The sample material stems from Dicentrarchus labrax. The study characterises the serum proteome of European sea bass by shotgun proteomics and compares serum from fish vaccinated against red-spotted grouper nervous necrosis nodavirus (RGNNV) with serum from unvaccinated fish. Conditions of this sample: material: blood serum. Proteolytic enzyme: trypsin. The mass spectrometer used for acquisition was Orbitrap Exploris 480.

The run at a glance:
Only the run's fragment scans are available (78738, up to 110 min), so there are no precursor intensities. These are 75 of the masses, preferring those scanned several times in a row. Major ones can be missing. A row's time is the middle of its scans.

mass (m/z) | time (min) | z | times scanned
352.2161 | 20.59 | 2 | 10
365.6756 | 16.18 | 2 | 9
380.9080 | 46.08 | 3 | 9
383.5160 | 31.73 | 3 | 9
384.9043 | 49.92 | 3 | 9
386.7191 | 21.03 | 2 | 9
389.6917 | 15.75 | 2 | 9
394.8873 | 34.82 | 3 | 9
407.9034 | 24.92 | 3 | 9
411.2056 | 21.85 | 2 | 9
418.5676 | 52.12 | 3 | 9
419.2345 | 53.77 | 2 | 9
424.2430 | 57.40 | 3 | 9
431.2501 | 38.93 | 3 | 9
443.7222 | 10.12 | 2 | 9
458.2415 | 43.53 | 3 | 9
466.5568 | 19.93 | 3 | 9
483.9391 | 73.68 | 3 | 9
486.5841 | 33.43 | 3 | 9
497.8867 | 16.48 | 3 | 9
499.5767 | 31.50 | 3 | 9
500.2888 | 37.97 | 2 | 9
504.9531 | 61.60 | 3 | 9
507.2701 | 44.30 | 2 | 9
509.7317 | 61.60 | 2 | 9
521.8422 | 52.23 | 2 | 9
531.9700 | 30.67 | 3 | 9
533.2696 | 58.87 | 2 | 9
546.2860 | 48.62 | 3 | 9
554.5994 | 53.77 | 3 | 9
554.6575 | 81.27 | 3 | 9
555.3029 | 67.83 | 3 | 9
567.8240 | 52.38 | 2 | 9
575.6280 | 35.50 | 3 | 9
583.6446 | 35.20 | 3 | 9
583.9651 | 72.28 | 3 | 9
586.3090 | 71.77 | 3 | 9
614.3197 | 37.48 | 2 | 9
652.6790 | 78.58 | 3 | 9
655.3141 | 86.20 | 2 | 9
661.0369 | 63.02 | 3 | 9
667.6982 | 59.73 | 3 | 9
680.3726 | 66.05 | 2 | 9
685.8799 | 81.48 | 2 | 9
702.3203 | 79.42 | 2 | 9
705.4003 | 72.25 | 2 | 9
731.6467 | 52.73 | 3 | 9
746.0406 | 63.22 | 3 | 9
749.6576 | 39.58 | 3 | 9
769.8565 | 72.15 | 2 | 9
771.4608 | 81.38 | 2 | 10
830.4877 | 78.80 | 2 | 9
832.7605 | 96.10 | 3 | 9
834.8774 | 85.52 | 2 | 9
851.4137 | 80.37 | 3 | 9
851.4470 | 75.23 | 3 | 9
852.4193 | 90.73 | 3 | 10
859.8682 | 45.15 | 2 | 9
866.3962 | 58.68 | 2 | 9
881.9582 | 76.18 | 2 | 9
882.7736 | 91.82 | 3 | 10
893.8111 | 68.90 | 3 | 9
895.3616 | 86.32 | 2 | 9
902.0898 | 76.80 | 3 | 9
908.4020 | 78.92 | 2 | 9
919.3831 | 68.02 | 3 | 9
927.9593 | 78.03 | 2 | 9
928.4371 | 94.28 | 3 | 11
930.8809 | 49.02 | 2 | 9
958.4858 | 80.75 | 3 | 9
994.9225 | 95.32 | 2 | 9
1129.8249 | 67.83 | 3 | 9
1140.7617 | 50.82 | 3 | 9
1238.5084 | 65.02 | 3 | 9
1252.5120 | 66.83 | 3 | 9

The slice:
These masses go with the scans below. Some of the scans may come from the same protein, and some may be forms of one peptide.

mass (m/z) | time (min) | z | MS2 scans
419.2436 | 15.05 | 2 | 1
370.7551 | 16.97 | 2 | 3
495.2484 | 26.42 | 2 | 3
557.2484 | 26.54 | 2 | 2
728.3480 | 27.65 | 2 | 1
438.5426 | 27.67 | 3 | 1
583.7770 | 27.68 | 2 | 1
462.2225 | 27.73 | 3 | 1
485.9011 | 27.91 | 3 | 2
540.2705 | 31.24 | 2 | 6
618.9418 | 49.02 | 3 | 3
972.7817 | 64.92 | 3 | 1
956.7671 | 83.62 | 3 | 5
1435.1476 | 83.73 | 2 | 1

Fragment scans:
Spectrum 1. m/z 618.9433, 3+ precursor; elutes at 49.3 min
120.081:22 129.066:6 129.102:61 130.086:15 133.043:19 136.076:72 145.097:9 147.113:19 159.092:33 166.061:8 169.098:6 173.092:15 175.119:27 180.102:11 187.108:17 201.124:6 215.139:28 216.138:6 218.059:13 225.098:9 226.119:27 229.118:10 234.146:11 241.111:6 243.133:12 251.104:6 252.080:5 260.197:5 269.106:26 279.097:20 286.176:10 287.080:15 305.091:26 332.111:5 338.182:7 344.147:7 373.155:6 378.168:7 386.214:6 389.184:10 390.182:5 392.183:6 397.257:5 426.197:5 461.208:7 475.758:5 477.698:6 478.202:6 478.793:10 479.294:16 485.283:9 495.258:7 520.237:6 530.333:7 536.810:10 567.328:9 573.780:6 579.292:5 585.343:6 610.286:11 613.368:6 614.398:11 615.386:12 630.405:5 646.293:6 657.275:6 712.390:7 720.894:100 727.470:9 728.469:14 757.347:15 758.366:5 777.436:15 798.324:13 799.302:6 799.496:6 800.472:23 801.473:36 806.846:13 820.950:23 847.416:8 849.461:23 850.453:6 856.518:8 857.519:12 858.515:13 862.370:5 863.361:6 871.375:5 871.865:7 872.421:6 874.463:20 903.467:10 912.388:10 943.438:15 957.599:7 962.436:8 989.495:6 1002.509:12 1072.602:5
Labelled peaks: 147.113 y1, 234.146 y2, 495.258 y4, 610.286 y5, 757.347 y6, 943.438 y7, 806.846 y12++, 871.375 y13++, 243.133 b2, 646.293 b5, 912.388 b7, 129.102 y1-H2O, 130.086 y1-NH3, 216.138 y2-H2O, 798.324 y12-NH3++, 862.370 y13-H2O++, 215.139 a2, 120.081 immonium F, 133.043 immonium C(cam), 159.092 immonium W
What it could be:
  LEC[Carbamidomethyl]KDEHWFDNFSK	0.99

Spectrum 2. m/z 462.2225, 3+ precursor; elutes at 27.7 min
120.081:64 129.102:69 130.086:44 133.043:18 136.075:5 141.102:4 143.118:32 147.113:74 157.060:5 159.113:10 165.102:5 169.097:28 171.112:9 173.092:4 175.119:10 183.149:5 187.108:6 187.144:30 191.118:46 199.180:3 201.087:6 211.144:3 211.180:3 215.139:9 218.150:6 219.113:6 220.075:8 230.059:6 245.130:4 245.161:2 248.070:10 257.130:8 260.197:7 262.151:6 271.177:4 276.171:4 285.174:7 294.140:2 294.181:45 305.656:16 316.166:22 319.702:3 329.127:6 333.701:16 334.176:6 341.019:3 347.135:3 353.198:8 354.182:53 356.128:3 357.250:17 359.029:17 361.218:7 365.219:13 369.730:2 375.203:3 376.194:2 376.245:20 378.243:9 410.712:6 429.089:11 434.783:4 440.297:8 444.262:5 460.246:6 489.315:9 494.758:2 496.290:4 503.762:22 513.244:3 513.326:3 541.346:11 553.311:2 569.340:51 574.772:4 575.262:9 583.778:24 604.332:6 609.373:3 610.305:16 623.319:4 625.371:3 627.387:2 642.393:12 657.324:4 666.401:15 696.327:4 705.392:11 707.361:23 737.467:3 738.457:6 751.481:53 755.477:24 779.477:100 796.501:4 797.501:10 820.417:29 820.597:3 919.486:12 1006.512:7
Labelled peaks: 175.119 y1, 262.151 y2, 361.218 y3, 489.315 y4, 245.161 y4++, 705.392 y6, 353.198 y6++, 820.417 y7, 410.712 y7++, 919.486 y8, 460.246 y8++, 1006.512 y9, 503.762 y9++, 583.778 y10++, 219.113 b2, 494.758 y9-H2O++, 574.772 y10-H2O++, 575.262 y10-NH3++, 191.118 a2, 120.081 immonium F, 133.043 immonium C(cam)
What it could be:
  AFC[Carbamidomethyl]SVDTDKVSR	0.99

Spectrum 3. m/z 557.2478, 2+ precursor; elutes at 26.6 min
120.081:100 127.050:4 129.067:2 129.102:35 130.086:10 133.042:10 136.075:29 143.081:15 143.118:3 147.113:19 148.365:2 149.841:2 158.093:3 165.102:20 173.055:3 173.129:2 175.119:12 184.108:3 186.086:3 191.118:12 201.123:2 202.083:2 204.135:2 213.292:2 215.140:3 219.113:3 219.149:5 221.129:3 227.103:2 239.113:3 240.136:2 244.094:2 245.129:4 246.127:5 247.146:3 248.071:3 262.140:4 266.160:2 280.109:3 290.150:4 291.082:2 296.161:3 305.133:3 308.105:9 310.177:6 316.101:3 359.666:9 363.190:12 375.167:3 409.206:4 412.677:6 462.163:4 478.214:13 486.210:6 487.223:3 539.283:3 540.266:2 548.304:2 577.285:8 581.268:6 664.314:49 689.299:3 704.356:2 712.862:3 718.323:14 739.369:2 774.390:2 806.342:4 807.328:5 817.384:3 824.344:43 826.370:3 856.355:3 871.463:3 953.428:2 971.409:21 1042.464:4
Labelled peaks: 147.113 y1, 262.140 y2, 363.190 y3, 478.214 y4, 577.285 y5, 664.314 y6, 824.344 y7, 412.677 y7++, 971.409 y8, 486.210 y8++, 143.081 b2, 290.150 b3, 129.102 y1-H2O, 130.086 y1-NH3, 806.342 y7-H2O, 191.118 AF-CO internal, 219.113 AF internal, 248.071 C[Carbamidomethyl]S internal, 280.109 FC[Carbamidomethyl]-CO internal, 308.105 FC[Carbamidomethyl] internal, 462.163 C[Carbamidomethyl]SVD internal, 120.081 immonium F, 133.042 immonium C(cam)
What it could be:
  AAFC[Carbamidomethyl]SVDTDK	0.99

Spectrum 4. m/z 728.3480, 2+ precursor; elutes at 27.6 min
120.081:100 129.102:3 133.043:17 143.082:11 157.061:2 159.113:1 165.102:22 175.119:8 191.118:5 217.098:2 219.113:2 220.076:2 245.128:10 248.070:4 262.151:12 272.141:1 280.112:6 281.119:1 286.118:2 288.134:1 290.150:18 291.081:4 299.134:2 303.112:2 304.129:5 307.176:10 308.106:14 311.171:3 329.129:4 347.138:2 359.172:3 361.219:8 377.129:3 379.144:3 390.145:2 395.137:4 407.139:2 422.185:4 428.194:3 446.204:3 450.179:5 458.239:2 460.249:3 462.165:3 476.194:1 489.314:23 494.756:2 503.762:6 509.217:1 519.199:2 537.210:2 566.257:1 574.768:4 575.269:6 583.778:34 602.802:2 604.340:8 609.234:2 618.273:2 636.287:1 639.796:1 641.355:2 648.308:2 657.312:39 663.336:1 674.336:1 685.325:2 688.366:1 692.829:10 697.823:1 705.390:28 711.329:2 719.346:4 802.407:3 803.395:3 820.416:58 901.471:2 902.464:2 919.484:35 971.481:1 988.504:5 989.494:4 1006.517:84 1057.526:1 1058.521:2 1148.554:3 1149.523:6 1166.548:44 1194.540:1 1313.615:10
Against scan 2, the neutral mass is about 71.04 Da heavier. Recurring here: that scan's y4, y6, y7, y8, y8++, y9, y9++ and y10++. Shifted by that mass: scan 2's b2 to 290.150 (b3 here).
Labelled peaks: 175.119 y1, 262.151 y2, 361.219 y3, 489.314 y4, 604.340 y5, 705.390 y6, 820.416 y7, 919.484 y8, 460.249 y8++, 1006.517 y9, 503.762 y9++, 1166.548 y10, 583.778 y10++, 1313.615 y11, 657.312 y11++, 692.829 y12++, 143.082 b2, 290.150 b3, 450.179 b4, 537.210 b5, 636.287 b6, 1194.540 b11, 688.366 y6-NH3, 802.407 y7-H2O, 803.395 y7-NH3, 901.471 y8-H2O, 902.464 y8-NH3, 988.504 y9-H2O, 989.494 y9-NH3, 494.756 y9-H2O++, 1149.523 y10-NH3, 574.768 y10-H2O++, 575.269 y10-NH3++, 648.308 y11-H2O++, 272.141 b3-H2O, 519.199 b5-H2O, 618.273 b6-H2O, 422.185 a4, 509.217 a5, 719.346 prec-H2O++, 191.118 AF-CO internal, 219.113 AF internal, 220.076 C[Carbamidomethyl]S-CO internal, 248.070 C[Carbamidomethyl]S internal, 280.112 FC[Carbamidomethyl]-CO internal, 308.106 FC[Carbamidomethyl] internal, 329.129 C[Carbamidomethyl]SV-H2O internal, 347.138 C[Carbamidomethyl]SV internal, 377.129 FC[Carbamidomethyl]S-H2O internal, 379.144 AFC[Carbamidomethyl] internal, 395.137 FC[Carbamidomethyl]S internal, 462.165 C[Carbamidomethyl]SVD internal, 120.081 immonium F, 133.043 immonium C(cam)
What it could be:
  AAFC[Carbamidomethyl]SVDTDKVSR	0.99

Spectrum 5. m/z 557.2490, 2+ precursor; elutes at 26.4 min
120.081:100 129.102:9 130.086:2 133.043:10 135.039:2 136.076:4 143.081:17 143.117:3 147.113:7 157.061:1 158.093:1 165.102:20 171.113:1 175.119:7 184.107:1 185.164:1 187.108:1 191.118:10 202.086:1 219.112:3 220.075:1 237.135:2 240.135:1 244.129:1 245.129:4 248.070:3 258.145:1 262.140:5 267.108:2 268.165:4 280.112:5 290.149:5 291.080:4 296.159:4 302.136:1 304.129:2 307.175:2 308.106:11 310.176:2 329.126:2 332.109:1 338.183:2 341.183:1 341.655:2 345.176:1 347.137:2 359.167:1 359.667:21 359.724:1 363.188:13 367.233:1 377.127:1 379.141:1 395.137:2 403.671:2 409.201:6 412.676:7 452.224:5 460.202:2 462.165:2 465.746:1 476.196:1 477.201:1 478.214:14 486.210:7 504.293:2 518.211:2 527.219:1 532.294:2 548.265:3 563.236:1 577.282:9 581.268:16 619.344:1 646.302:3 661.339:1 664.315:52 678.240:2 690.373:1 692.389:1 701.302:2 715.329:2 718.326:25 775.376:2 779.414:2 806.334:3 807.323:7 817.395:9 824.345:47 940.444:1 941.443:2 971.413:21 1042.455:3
The same precursor as scan 3 and at about the same time. The peaks in common include scan 3's y3, y4, y5, y6, y7, y7++, y8 and y8++.
Labelled peaks: 147.113 y1, 262.140 y2, 363.188 y3, 478.214 y4, 577.282 y5, 664.315 y6, 824.345 y7, 412.676 y7++, 971.413 y8, 486.210 y8++, 1042.455 y9, 143.081 b2, 290.149 b3, 129.102 y1-H2O, 130.086 y1-NH3, 244.129 y2-H2O, 345.176 y3-H2O, 460.202 y4-H2O, 646.302 y6-H2O, 806.334 y7-H2O, 807.323 y7-NH3, 403.671 y7-H2O++, 477.201 y8-H2O++, 187.108 SV internal, 191.118 AF-CO internal, 219.112 AF internal, 220.075 C[Carbamidomethyl]S-CO internal, 248.070 C[Carbamidomethyl]S internal, 280.112 FC[Carbamidomethyl]-CO internal, 302.136 SVD internal, 308.106 FC[Carbamidomethyl] internal, 329.126 C[Carbamidomethyl]SV-H2O internal, 332.109 DTD internal, 347.137 C[Carbamidomethyl]SV internal, 377.127 FC[Carbamidomethyl]S-H2O internal, 379.141 AFC[Carbamidomethyl] internal, 395.137 FC[Carbamidomethyl]S internal, 462.165 C[Carbamidomethyl]SVD internal, 120.081 immonium F, 133.043 immonium C(cam)
What it could be:
  AAFC[Carbamidomethyl]SVDTDK	0.99

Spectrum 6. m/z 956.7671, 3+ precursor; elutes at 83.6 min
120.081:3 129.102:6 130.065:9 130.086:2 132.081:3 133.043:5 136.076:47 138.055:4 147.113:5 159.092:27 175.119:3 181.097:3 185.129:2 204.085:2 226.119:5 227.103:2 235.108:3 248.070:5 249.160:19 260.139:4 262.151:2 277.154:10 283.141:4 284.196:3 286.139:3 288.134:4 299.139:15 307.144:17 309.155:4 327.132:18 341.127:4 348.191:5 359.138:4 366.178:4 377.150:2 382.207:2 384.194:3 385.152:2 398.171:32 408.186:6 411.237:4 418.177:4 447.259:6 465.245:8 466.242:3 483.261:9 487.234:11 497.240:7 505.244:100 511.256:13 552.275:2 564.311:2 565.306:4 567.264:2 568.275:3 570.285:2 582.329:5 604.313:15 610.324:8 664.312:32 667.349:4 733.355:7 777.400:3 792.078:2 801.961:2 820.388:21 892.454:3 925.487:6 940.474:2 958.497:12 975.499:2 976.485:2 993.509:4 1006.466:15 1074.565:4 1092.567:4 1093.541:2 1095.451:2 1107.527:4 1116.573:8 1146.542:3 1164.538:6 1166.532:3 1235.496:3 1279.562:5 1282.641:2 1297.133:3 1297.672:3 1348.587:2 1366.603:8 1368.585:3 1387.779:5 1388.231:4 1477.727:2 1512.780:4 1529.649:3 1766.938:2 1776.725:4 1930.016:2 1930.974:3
Labelled peaks: 147.113 y1, 307.144 y2, 505.244 y4, 604.313 y5, 733.355 y6, 820.388 y7, 1006.466 y8, 1164.538 y10, 1279.562 y11, 1366.603 y12, 1529.649 y13, 1776.725 y15, 327.132 b2, 398.171 b3, 511.256 b4, 610.324 b5, 667.349 b6, 892.454 b8, 993.509 b9, 1092.567 b10, 129.102 y1-H2O, 130.086 y1-NH3, 487.234 y4-H2O, 1348.587 y12-H2O, 975.499 b9-H2O, 976.485 b9-NH3, 1074.565 b10-H2O, 299.139 a2, 483.261 a4, 582.329 a5, 185.129 AL internal, 226.119 PQ internal, 235.108 YA internal, 248.070 SC[Carbamidomethyl] internal, 260.139 TW-CO internal, 283.141 GPQ internal, 284.196 ALV internal, 288.134 TW internal, 341.127 PTC[Carbamidomethyl]-H2O internal, 348.191 YAL internal, 359.138 PTC[Carbamidomethyl] internal, 382.207 VGPQ internal, 447.259 YALV internal, 133.043 immonium C(cam), 136.076 immonium Y, 159.092 immonium W
What it could be:
  YYALVGPQTVSC[Carbamidomethyl]YSDGTWSEVPTC[Carbamidomethyl]K	0.99

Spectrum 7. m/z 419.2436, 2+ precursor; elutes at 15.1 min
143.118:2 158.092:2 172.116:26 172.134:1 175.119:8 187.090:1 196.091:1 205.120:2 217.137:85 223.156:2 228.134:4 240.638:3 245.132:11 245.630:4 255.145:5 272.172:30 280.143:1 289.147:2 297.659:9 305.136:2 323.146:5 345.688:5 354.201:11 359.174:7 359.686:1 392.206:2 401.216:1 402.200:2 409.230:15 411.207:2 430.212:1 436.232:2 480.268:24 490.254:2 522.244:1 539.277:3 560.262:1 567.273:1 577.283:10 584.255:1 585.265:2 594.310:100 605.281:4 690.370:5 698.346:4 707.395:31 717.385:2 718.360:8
Labelled peaks: none
What it could be: unassigned
Several fragments fit a peptide of similar m/z: MLNAHPR/2 at m/z 419.72, with 175.119 y1, 245.132 b2, 272.172 y2, 359.174 b3, 409.230 y3, 430.212 b4, 480.268 y4, 567.273 b5, 594.310 y5, 707.395 y6

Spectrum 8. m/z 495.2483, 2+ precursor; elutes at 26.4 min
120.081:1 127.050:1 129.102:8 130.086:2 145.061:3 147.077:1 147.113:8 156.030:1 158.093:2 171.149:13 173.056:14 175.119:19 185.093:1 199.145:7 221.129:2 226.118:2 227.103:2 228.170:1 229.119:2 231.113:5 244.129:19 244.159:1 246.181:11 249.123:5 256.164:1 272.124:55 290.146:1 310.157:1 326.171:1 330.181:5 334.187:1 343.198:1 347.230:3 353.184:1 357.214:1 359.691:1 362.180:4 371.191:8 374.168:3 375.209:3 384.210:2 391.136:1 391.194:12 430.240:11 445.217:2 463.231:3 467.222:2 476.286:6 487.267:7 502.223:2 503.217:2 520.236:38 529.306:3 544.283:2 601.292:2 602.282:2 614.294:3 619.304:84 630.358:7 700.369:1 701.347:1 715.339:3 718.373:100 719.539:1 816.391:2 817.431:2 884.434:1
Labelled peaks: 175.119 y1, 290.146 y2, 391.194 y3, 520.236 y4, 619.304 y5, 310.157 y5++, 718.373 y6, 359.691 y6++, 173.056 b2, 272.124 b3, 371.191 b4, 158.093 y1-NH3, 374.168 y3-NH3, 502.223 y4-H2O, 601.292 y5-H2O, 602.282 y5-NH3, 701.347 y6-NH3, 353.184 b4-H2O, 145.061 a2, 244.129 a3, 343.198 a4, 171.149 VV-CO internal, 199.145 VV internal, 229.119 VE internal, 256.164 GVV internal
What it could be:
  DGVVVETDR	0.99
Likely interfering peptide: SSTTFYER/2 at m/z 495.73, with 467.222 y3, 614.294 y4, 715.339 y5, 816.391 y6

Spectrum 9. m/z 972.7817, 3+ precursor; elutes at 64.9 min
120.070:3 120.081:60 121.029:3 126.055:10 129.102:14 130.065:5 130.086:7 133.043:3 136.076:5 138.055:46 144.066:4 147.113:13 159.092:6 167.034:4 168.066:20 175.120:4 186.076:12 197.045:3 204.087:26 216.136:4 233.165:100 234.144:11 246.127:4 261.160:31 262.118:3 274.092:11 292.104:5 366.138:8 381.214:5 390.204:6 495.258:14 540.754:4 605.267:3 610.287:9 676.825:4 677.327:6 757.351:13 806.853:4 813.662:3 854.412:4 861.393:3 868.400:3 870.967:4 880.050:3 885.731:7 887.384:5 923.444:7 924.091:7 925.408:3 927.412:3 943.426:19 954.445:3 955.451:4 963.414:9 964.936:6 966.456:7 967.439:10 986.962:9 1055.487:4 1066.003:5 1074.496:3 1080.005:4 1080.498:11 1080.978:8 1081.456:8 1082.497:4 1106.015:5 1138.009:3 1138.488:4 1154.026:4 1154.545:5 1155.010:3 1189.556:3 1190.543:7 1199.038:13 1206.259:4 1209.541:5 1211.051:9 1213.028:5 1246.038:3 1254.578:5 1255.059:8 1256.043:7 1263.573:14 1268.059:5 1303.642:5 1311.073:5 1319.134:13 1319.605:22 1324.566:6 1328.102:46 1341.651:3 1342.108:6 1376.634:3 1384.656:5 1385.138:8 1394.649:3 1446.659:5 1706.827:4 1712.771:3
Labelled peaks: 147.113 y1, 234.144 y2, 381.214 y3, 495.258 y4, 610.287 y5, 757.351 y6, 943.426 y7, 1080.498 y8, 540.754 y8++, 1209.541 y9, 605.267 y9++, 1324.566 y10, 806.853 y12++, 1055.487 y16++, 1106.015 y17++, 1199.038 y19++, 1263.573 y20++, 1328.102 y21++, 885.731 y21+++, 1384.656 y22++, 261.160 b2, 390.204 b3, 1303.642 b11, 1706.827 b14, 986.962 b16++, 1080.005 b17++, 1211.051 b19++, 1268.059 b20++, 1385.138 b22++, 129.102 y1-H2O, 130.086 y1-NH3, 216.136 y2-H2O, 925.408 y7-H2O, 1190.543 y19-NH3++, 1254.578 y20-H2O++, 1255.059 y20-NH3++, 1319.605 y21-NH3++, 1446.659 b12-NH3, 233.165 a2, 966.456 prec-H2O+++, 262.118 NF internal, 120.081 immonium F, 133.043 immonium C(cam), 159.092 immonium W
What it could be:
  FIEEGETVRLEC[Carbamidomethyl]KDEHWFDNFSK as its M+1 isotope	0.99

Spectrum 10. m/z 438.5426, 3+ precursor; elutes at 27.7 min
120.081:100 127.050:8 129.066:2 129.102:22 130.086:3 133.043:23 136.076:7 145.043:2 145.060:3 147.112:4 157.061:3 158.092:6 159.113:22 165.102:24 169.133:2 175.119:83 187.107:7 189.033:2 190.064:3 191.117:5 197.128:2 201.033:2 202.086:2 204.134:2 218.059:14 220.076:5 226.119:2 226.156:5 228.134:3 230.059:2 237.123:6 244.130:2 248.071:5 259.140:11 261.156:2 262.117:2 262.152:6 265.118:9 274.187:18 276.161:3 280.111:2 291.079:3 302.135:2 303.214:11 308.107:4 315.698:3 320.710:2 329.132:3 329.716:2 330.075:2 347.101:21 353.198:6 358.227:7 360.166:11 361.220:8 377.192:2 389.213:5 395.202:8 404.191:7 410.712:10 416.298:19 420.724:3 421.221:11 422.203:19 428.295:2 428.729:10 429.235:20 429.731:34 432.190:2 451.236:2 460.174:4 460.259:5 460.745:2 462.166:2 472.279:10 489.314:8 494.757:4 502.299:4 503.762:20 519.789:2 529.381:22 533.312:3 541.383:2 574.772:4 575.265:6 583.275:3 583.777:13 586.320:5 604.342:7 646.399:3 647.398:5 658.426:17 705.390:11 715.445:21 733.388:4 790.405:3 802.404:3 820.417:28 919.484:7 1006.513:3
Compared with scan 2, the neutral mass is about 71.04 Da lighter. Recurring here: that scan's y6, y6++, y7, y7++, y8, y9, y9++ and y10++.
Labelled peaks: 175.119 y1, 262.152 y2, 361.220 y3, 489.314 y4, 604.342 y5, 705.390 y6, 353.198 y6++, 820.417 y7, 410.712 y7++, 919.484 y8, 1006.513 y9, 503.762 y9++, 583.777 y10++, 308.107 b2, 158.092 y1-NH3, 802.404 y7-H2O, 451.236 y8-H2O++, 494.757 y9-H2O++, 574.772 y10-H2O++, 575.265 y10-NH3++, 280.111 a2, 302.135 SVD internal, 462.166 C[Carbamidomethyl]SVD internal, 120.081 immonium F, 133.043 immonium C(cam)
What it could be:
  FC[Carbamidomethyl]SVDTDKVSR	0.99

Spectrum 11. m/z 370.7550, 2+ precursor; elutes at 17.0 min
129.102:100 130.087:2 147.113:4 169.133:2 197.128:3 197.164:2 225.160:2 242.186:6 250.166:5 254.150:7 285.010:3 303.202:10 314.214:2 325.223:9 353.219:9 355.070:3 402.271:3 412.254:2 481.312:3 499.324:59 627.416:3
Labelled peaks: 147.113 y1, 303.202 y3, 402.271 y4, 499.324 y5, 250.166 y5++, 627.416 y6, 314.214 y6++, 242.186 b2, 129.102 y1-H2O, 130.087 y1-NH3, 225.160 b2-NH3, 169.133 PV-CO internal, 197.128 PV internal, 254.150 PVG internal, 325.223 KPV internal, 353.219 PVGV internal
What it could be:
  LKPVGVK	0.99

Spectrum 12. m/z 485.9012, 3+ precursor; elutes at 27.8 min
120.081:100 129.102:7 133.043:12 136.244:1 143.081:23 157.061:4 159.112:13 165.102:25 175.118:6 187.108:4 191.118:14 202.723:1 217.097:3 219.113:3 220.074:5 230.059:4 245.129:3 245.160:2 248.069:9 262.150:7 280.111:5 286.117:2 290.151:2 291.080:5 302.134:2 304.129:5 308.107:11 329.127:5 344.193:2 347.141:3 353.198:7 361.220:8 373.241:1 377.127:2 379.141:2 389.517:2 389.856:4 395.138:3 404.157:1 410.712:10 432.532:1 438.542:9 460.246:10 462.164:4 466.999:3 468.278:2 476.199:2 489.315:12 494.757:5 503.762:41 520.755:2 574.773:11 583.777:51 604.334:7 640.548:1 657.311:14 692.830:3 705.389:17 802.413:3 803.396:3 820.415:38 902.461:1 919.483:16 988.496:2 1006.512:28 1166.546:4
The same neutral mass as scan 4, in a different charge state and at about the same time. Shared peaks include that scan's y8, y8++, y9, y9++, y10, y10++, y11++ and y12++.
Labelled peaks: 175.118 y1, 262.150 y2, 361.220 y3, 489.315 y4, 245.160 y4++, 705.389 y6, 353.198 y6++, 820.415 y7, 410.712 y7++, 919.483 y8, 460.246 y8++, 1006.512 y9, 503.762 y9++, 1166.546 y10, 583.777 y10++, 389.517 y10+++, 657.311 y11++, 438.542 y11+++, 692.830 y12++, 143.081 b2, 290.151 b3, 344.193 y3-NH3, 803.396 y7-NH3, 902.461 y8-NH3, 988.496 y9-H2O, 494.757 y9-H2O++, 574.773 y10-H2O++, 159.112 SV-CO internal, 187.108 SV internal, 191.118 AF-CO internal, 219.113 AF internal, 220.074 C[Carbamidomethyl]S-CO internal, 230.059 C[Carbamidomethyl]S-H2O internal, 248.069 C[Carbamidomethyl]S internal, 280.111 FC[Carbamidomethyl]-CO internal, 302.134 SVD internal, 308.107 FC[Carbamidomethyl] internal, 329.127 C[Carbamidomethyl]SV-H2O internal, 347.141 C[Carbamidomethyl]SV internal, 377.127 FC[Carbamidomethyl]S-H2O internal, 379.141 AFC[Carbamidomethyl] internal, 395.138 FC[Carbamidomethyl]S internal, 462.164 C[Carbamidomethyl]SVD internal, 120.081 immonium F, 133.043 immonium C(cam)
What it could be:
  AAFC[Carbamidomethyl]SVDTDKVSR	0.99

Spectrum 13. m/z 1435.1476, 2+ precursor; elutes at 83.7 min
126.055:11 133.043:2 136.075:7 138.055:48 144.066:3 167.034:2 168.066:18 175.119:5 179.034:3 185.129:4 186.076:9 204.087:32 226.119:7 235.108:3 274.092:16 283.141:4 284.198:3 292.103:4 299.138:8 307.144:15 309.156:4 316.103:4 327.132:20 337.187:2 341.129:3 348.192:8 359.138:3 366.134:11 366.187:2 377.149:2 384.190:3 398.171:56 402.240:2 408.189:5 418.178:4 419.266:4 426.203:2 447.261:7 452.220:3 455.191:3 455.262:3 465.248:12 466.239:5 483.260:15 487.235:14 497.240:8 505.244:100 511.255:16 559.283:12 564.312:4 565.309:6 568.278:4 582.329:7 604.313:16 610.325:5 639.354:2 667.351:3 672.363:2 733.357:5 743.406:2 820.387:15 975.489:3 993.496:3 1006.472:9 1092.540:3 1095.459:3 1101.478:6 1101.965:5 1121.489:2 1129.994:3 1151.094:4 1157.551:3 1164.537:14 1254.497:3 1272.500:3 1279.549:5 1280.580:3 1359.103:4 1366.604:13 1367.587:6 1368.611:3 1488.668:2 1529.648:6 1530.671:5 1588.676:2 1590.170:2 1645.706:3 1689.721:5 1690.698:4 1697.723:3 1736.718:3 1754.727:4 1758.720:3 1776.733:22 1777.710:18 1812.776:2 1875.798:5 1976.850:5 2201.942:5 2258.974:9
Labelled peaks: 307.144 y2, 408.189 y3, 505.244 y4, 604.313 y5, 733.357 y6, 820.387 y7, 1006.472 y8, 1164.537 y10, 1279.549 y11, 1366.604 y12, 1529.648 y13, 1689.721 y14, 1776.733 y15, 1875.798 y16, 1976.850 y17, 2201.942 y19, 1101.478 y19++, 2258.974 y20, 1129.994 y20++, 327.132 b2, 398.171 b3, 511.255 b4, 610.325 b5, 667.351 b6, 993.496 b9, 487.235 y4-H2O, 1758.720 y15-H2O, 1121.489 y20-NH3++, 975.489 b9-H2O, 299.138 a2, 483.260 a4, 582.329 a5, 639.354 a6, 185.129 AL internal, 226.119 PQ internal, 235.108 YA internal, 283.141 GPQ internal, 284.198 ALV internal, 341.129 PTC[Carbamidomethyl]-H2O internal, 348.192 YAL internal, 359.138 PTC[Carbamidomethyl] internal, 384.190 GPQT internal, 447.261 YALV internal, 133.043 immonium C(cam), 136.075 immonium Y
What it could be:
  YYALVGPQTVSC[Carbamidomethyl]YSDGTWSEVPTC[Carbamidomethyl]K as its M+1 isotope	0.99

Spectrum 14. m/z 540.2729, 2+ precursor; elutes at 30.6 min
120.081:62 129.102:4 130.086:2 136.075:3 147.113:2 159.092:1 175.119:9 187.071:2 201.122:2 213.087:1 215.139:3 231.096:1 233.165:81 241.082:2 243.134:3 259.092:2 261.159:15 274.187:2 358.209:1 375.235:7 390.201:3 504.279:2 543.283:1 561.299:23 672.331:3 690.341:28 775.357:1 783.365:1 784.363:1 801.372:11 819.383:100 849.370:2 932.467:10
Labelled peaks: 175.119 y1, 274.187 y2, 375.235 y3, 504.279 y4, 561.299 y5, 690.341 y6, 819.383 y7, 932.467 y8, 261.159 b2, 390.201 b3, 358.209 y3-NH3, 543.283 y5-H2O, 672.331 y6-H2O, 801.372 y7-H2O, 233.165 a2, 187.071 EG internal, 201.122 TV internal, 213.087 ET-H2O internal, 215.139 IE-CO internal, 231.096 ET internal, 241.082 EE-H2O internal, 243.134 IE internal, 259.092 EE internal, 120.081 immonium F
What it could be:
  FIEEGETVR	0.99

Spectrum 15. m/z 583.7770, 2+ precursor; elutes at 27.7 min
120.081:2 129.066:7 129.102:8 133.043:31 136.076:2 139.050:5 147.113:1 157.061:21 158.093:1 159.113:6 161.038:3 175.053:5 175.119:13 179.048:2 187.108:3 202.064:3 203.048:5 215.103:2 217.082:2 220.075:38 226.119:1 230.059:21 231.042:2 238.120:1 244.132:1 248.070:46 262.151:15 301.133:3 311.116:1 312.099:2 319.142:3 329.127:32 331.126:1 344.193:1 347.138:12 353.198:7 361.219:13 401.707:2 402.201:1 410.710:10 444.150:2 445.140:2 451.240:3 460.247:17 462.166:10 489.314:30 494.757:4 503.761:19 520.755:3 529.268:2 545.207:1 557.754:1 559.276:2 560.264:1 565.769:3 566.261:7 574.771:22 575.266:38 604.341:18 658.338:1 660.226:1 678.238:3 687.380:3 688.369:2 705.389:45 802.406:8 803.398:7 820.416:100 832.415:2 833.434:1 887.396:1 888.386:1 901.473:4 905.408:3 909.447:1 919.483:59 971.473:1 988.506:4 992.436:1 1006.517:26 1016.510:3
Compared with scan 10, the neutral mass is about 147.07 Da lighter. The peaks in common include scan 10's y5, y6, y6++, y7, y7++, y8, y9 and y9++.
Labelled peaks: 175.119 y1, 262.151 y2, 361.219 y3, 489.314 y4, 604.341 y5, 705.389 y6, 353.198 y6++, 820.416 y7, 410.710 y7++, 919.483 y8, 460.247 y8++, 1006.517 y9, 503.761 y9++, 248.070 b2, 347.138 b3, 462.166 b4, 678.238 b6, 905.408 b8, 992.436 b9, 158.093 y1-NH3, 344.193 y3-NH3, 687.380 y6-H2O, 688.369 y6-NH3, 802.406 y7-H2O, 401.707 y7-H2O++, 402.201 y7-NH3++, 901.473 y8-H2O, 451.240 y8-H2O++, 988.506 y9-H2O, 494.757 y9-H2O++, 230.059 b2-H2O, 329.127 b3-H2O, 444.150 b4-H2O, 545.207 b5-H2O, 660.226 b6-H2O, 887.396 b8-H2O, 133.043 a1, 220.075 a2, 319.142 a3, 574.771 prec-H2O++, 575.266 prec-NH3++, 159.113 SV-CO internal, 187.108 SV internal, 215.103 VD internal, 217.082 DT internal
What it could be:
  C[Carbamidomethyl]SVDTDKVSR	0.99

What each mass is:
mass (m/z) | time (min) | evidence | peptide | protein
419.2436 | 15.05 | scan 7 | unlabelled | -
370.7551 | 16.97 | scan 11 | LKPVGVK | Sushi domain-containing protein (A0A8C4H848)
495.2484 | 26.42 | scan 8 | DGVVVETDR | Sushi domain-containing protein (A0A8C4H848)
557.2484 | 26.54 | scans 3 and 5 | AAFC[Carbamidomethyl]SVDTDK | Sushi domain-containing protein (A0A8C4H848)
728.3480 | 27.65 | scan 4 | AAFC[Carbamidomethyl]SVDTDKVSR | Sushi domain-containing protein (A0A8C4H848)
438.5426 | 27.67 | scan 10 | FC[Carbamidomethyl]SVDTDKVSR | Sushi domain-containing protein (A0A8C4H848)
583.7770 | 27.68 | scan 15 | C[Carbamidomethyl]SVDTDKVSR | Sushi domain-containing protein (A0A8C4H848)
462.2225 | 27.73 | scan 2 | AFC[Carbamidomethyl]SVDTDKVSR | Sushi domain-containing protein (A0A8C4H848)
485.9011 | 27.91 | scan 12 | AAFC[Carbamidomethyl]SVDTDKVSR | Sushi domain-containing protein (A0A8C4H848)
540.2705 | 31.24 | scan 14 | FIEEGETVR | Sushi domain-containing protein (A0A8C4H848)
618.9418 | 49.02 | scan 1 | LEC[Carbamidomethyl]KDEHWFDNFSK | Sushi domain-containing protein (A0A8C4H848)
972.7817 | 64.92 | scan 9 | FIEEGETVRLEC[Carbamidomethyl]KDEHWFDNFSK as its M+1 isotope | Sushi domain-containing protein (A0A8C4H848)
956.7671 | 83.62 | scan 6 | YYALVGPQTVSC[Carbamidomethyl]YSDGTWSEVPTC[Carbamidomethyl]K | Sushi domain-containing protein (A0A8C4H848)
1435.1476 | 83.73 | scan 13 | YYALVGPQTVSC[Carbamidomethyl]YSDGTWSEVPTC[Carbamidomethyl]K as its M+1 isotope | Sushi domain-containing protein (A0A8C4H848)

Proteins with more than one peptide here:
- Scans 1, 2, 3, 4, 5, 6, 8, 9, 10, 11, 12, 13, 14 and 15: 11 peptides of Sushi domain-containing protein (LOC127362481, A0A8C4H848). These scans cover residues 267-275 and 285-352 of its 376 residues.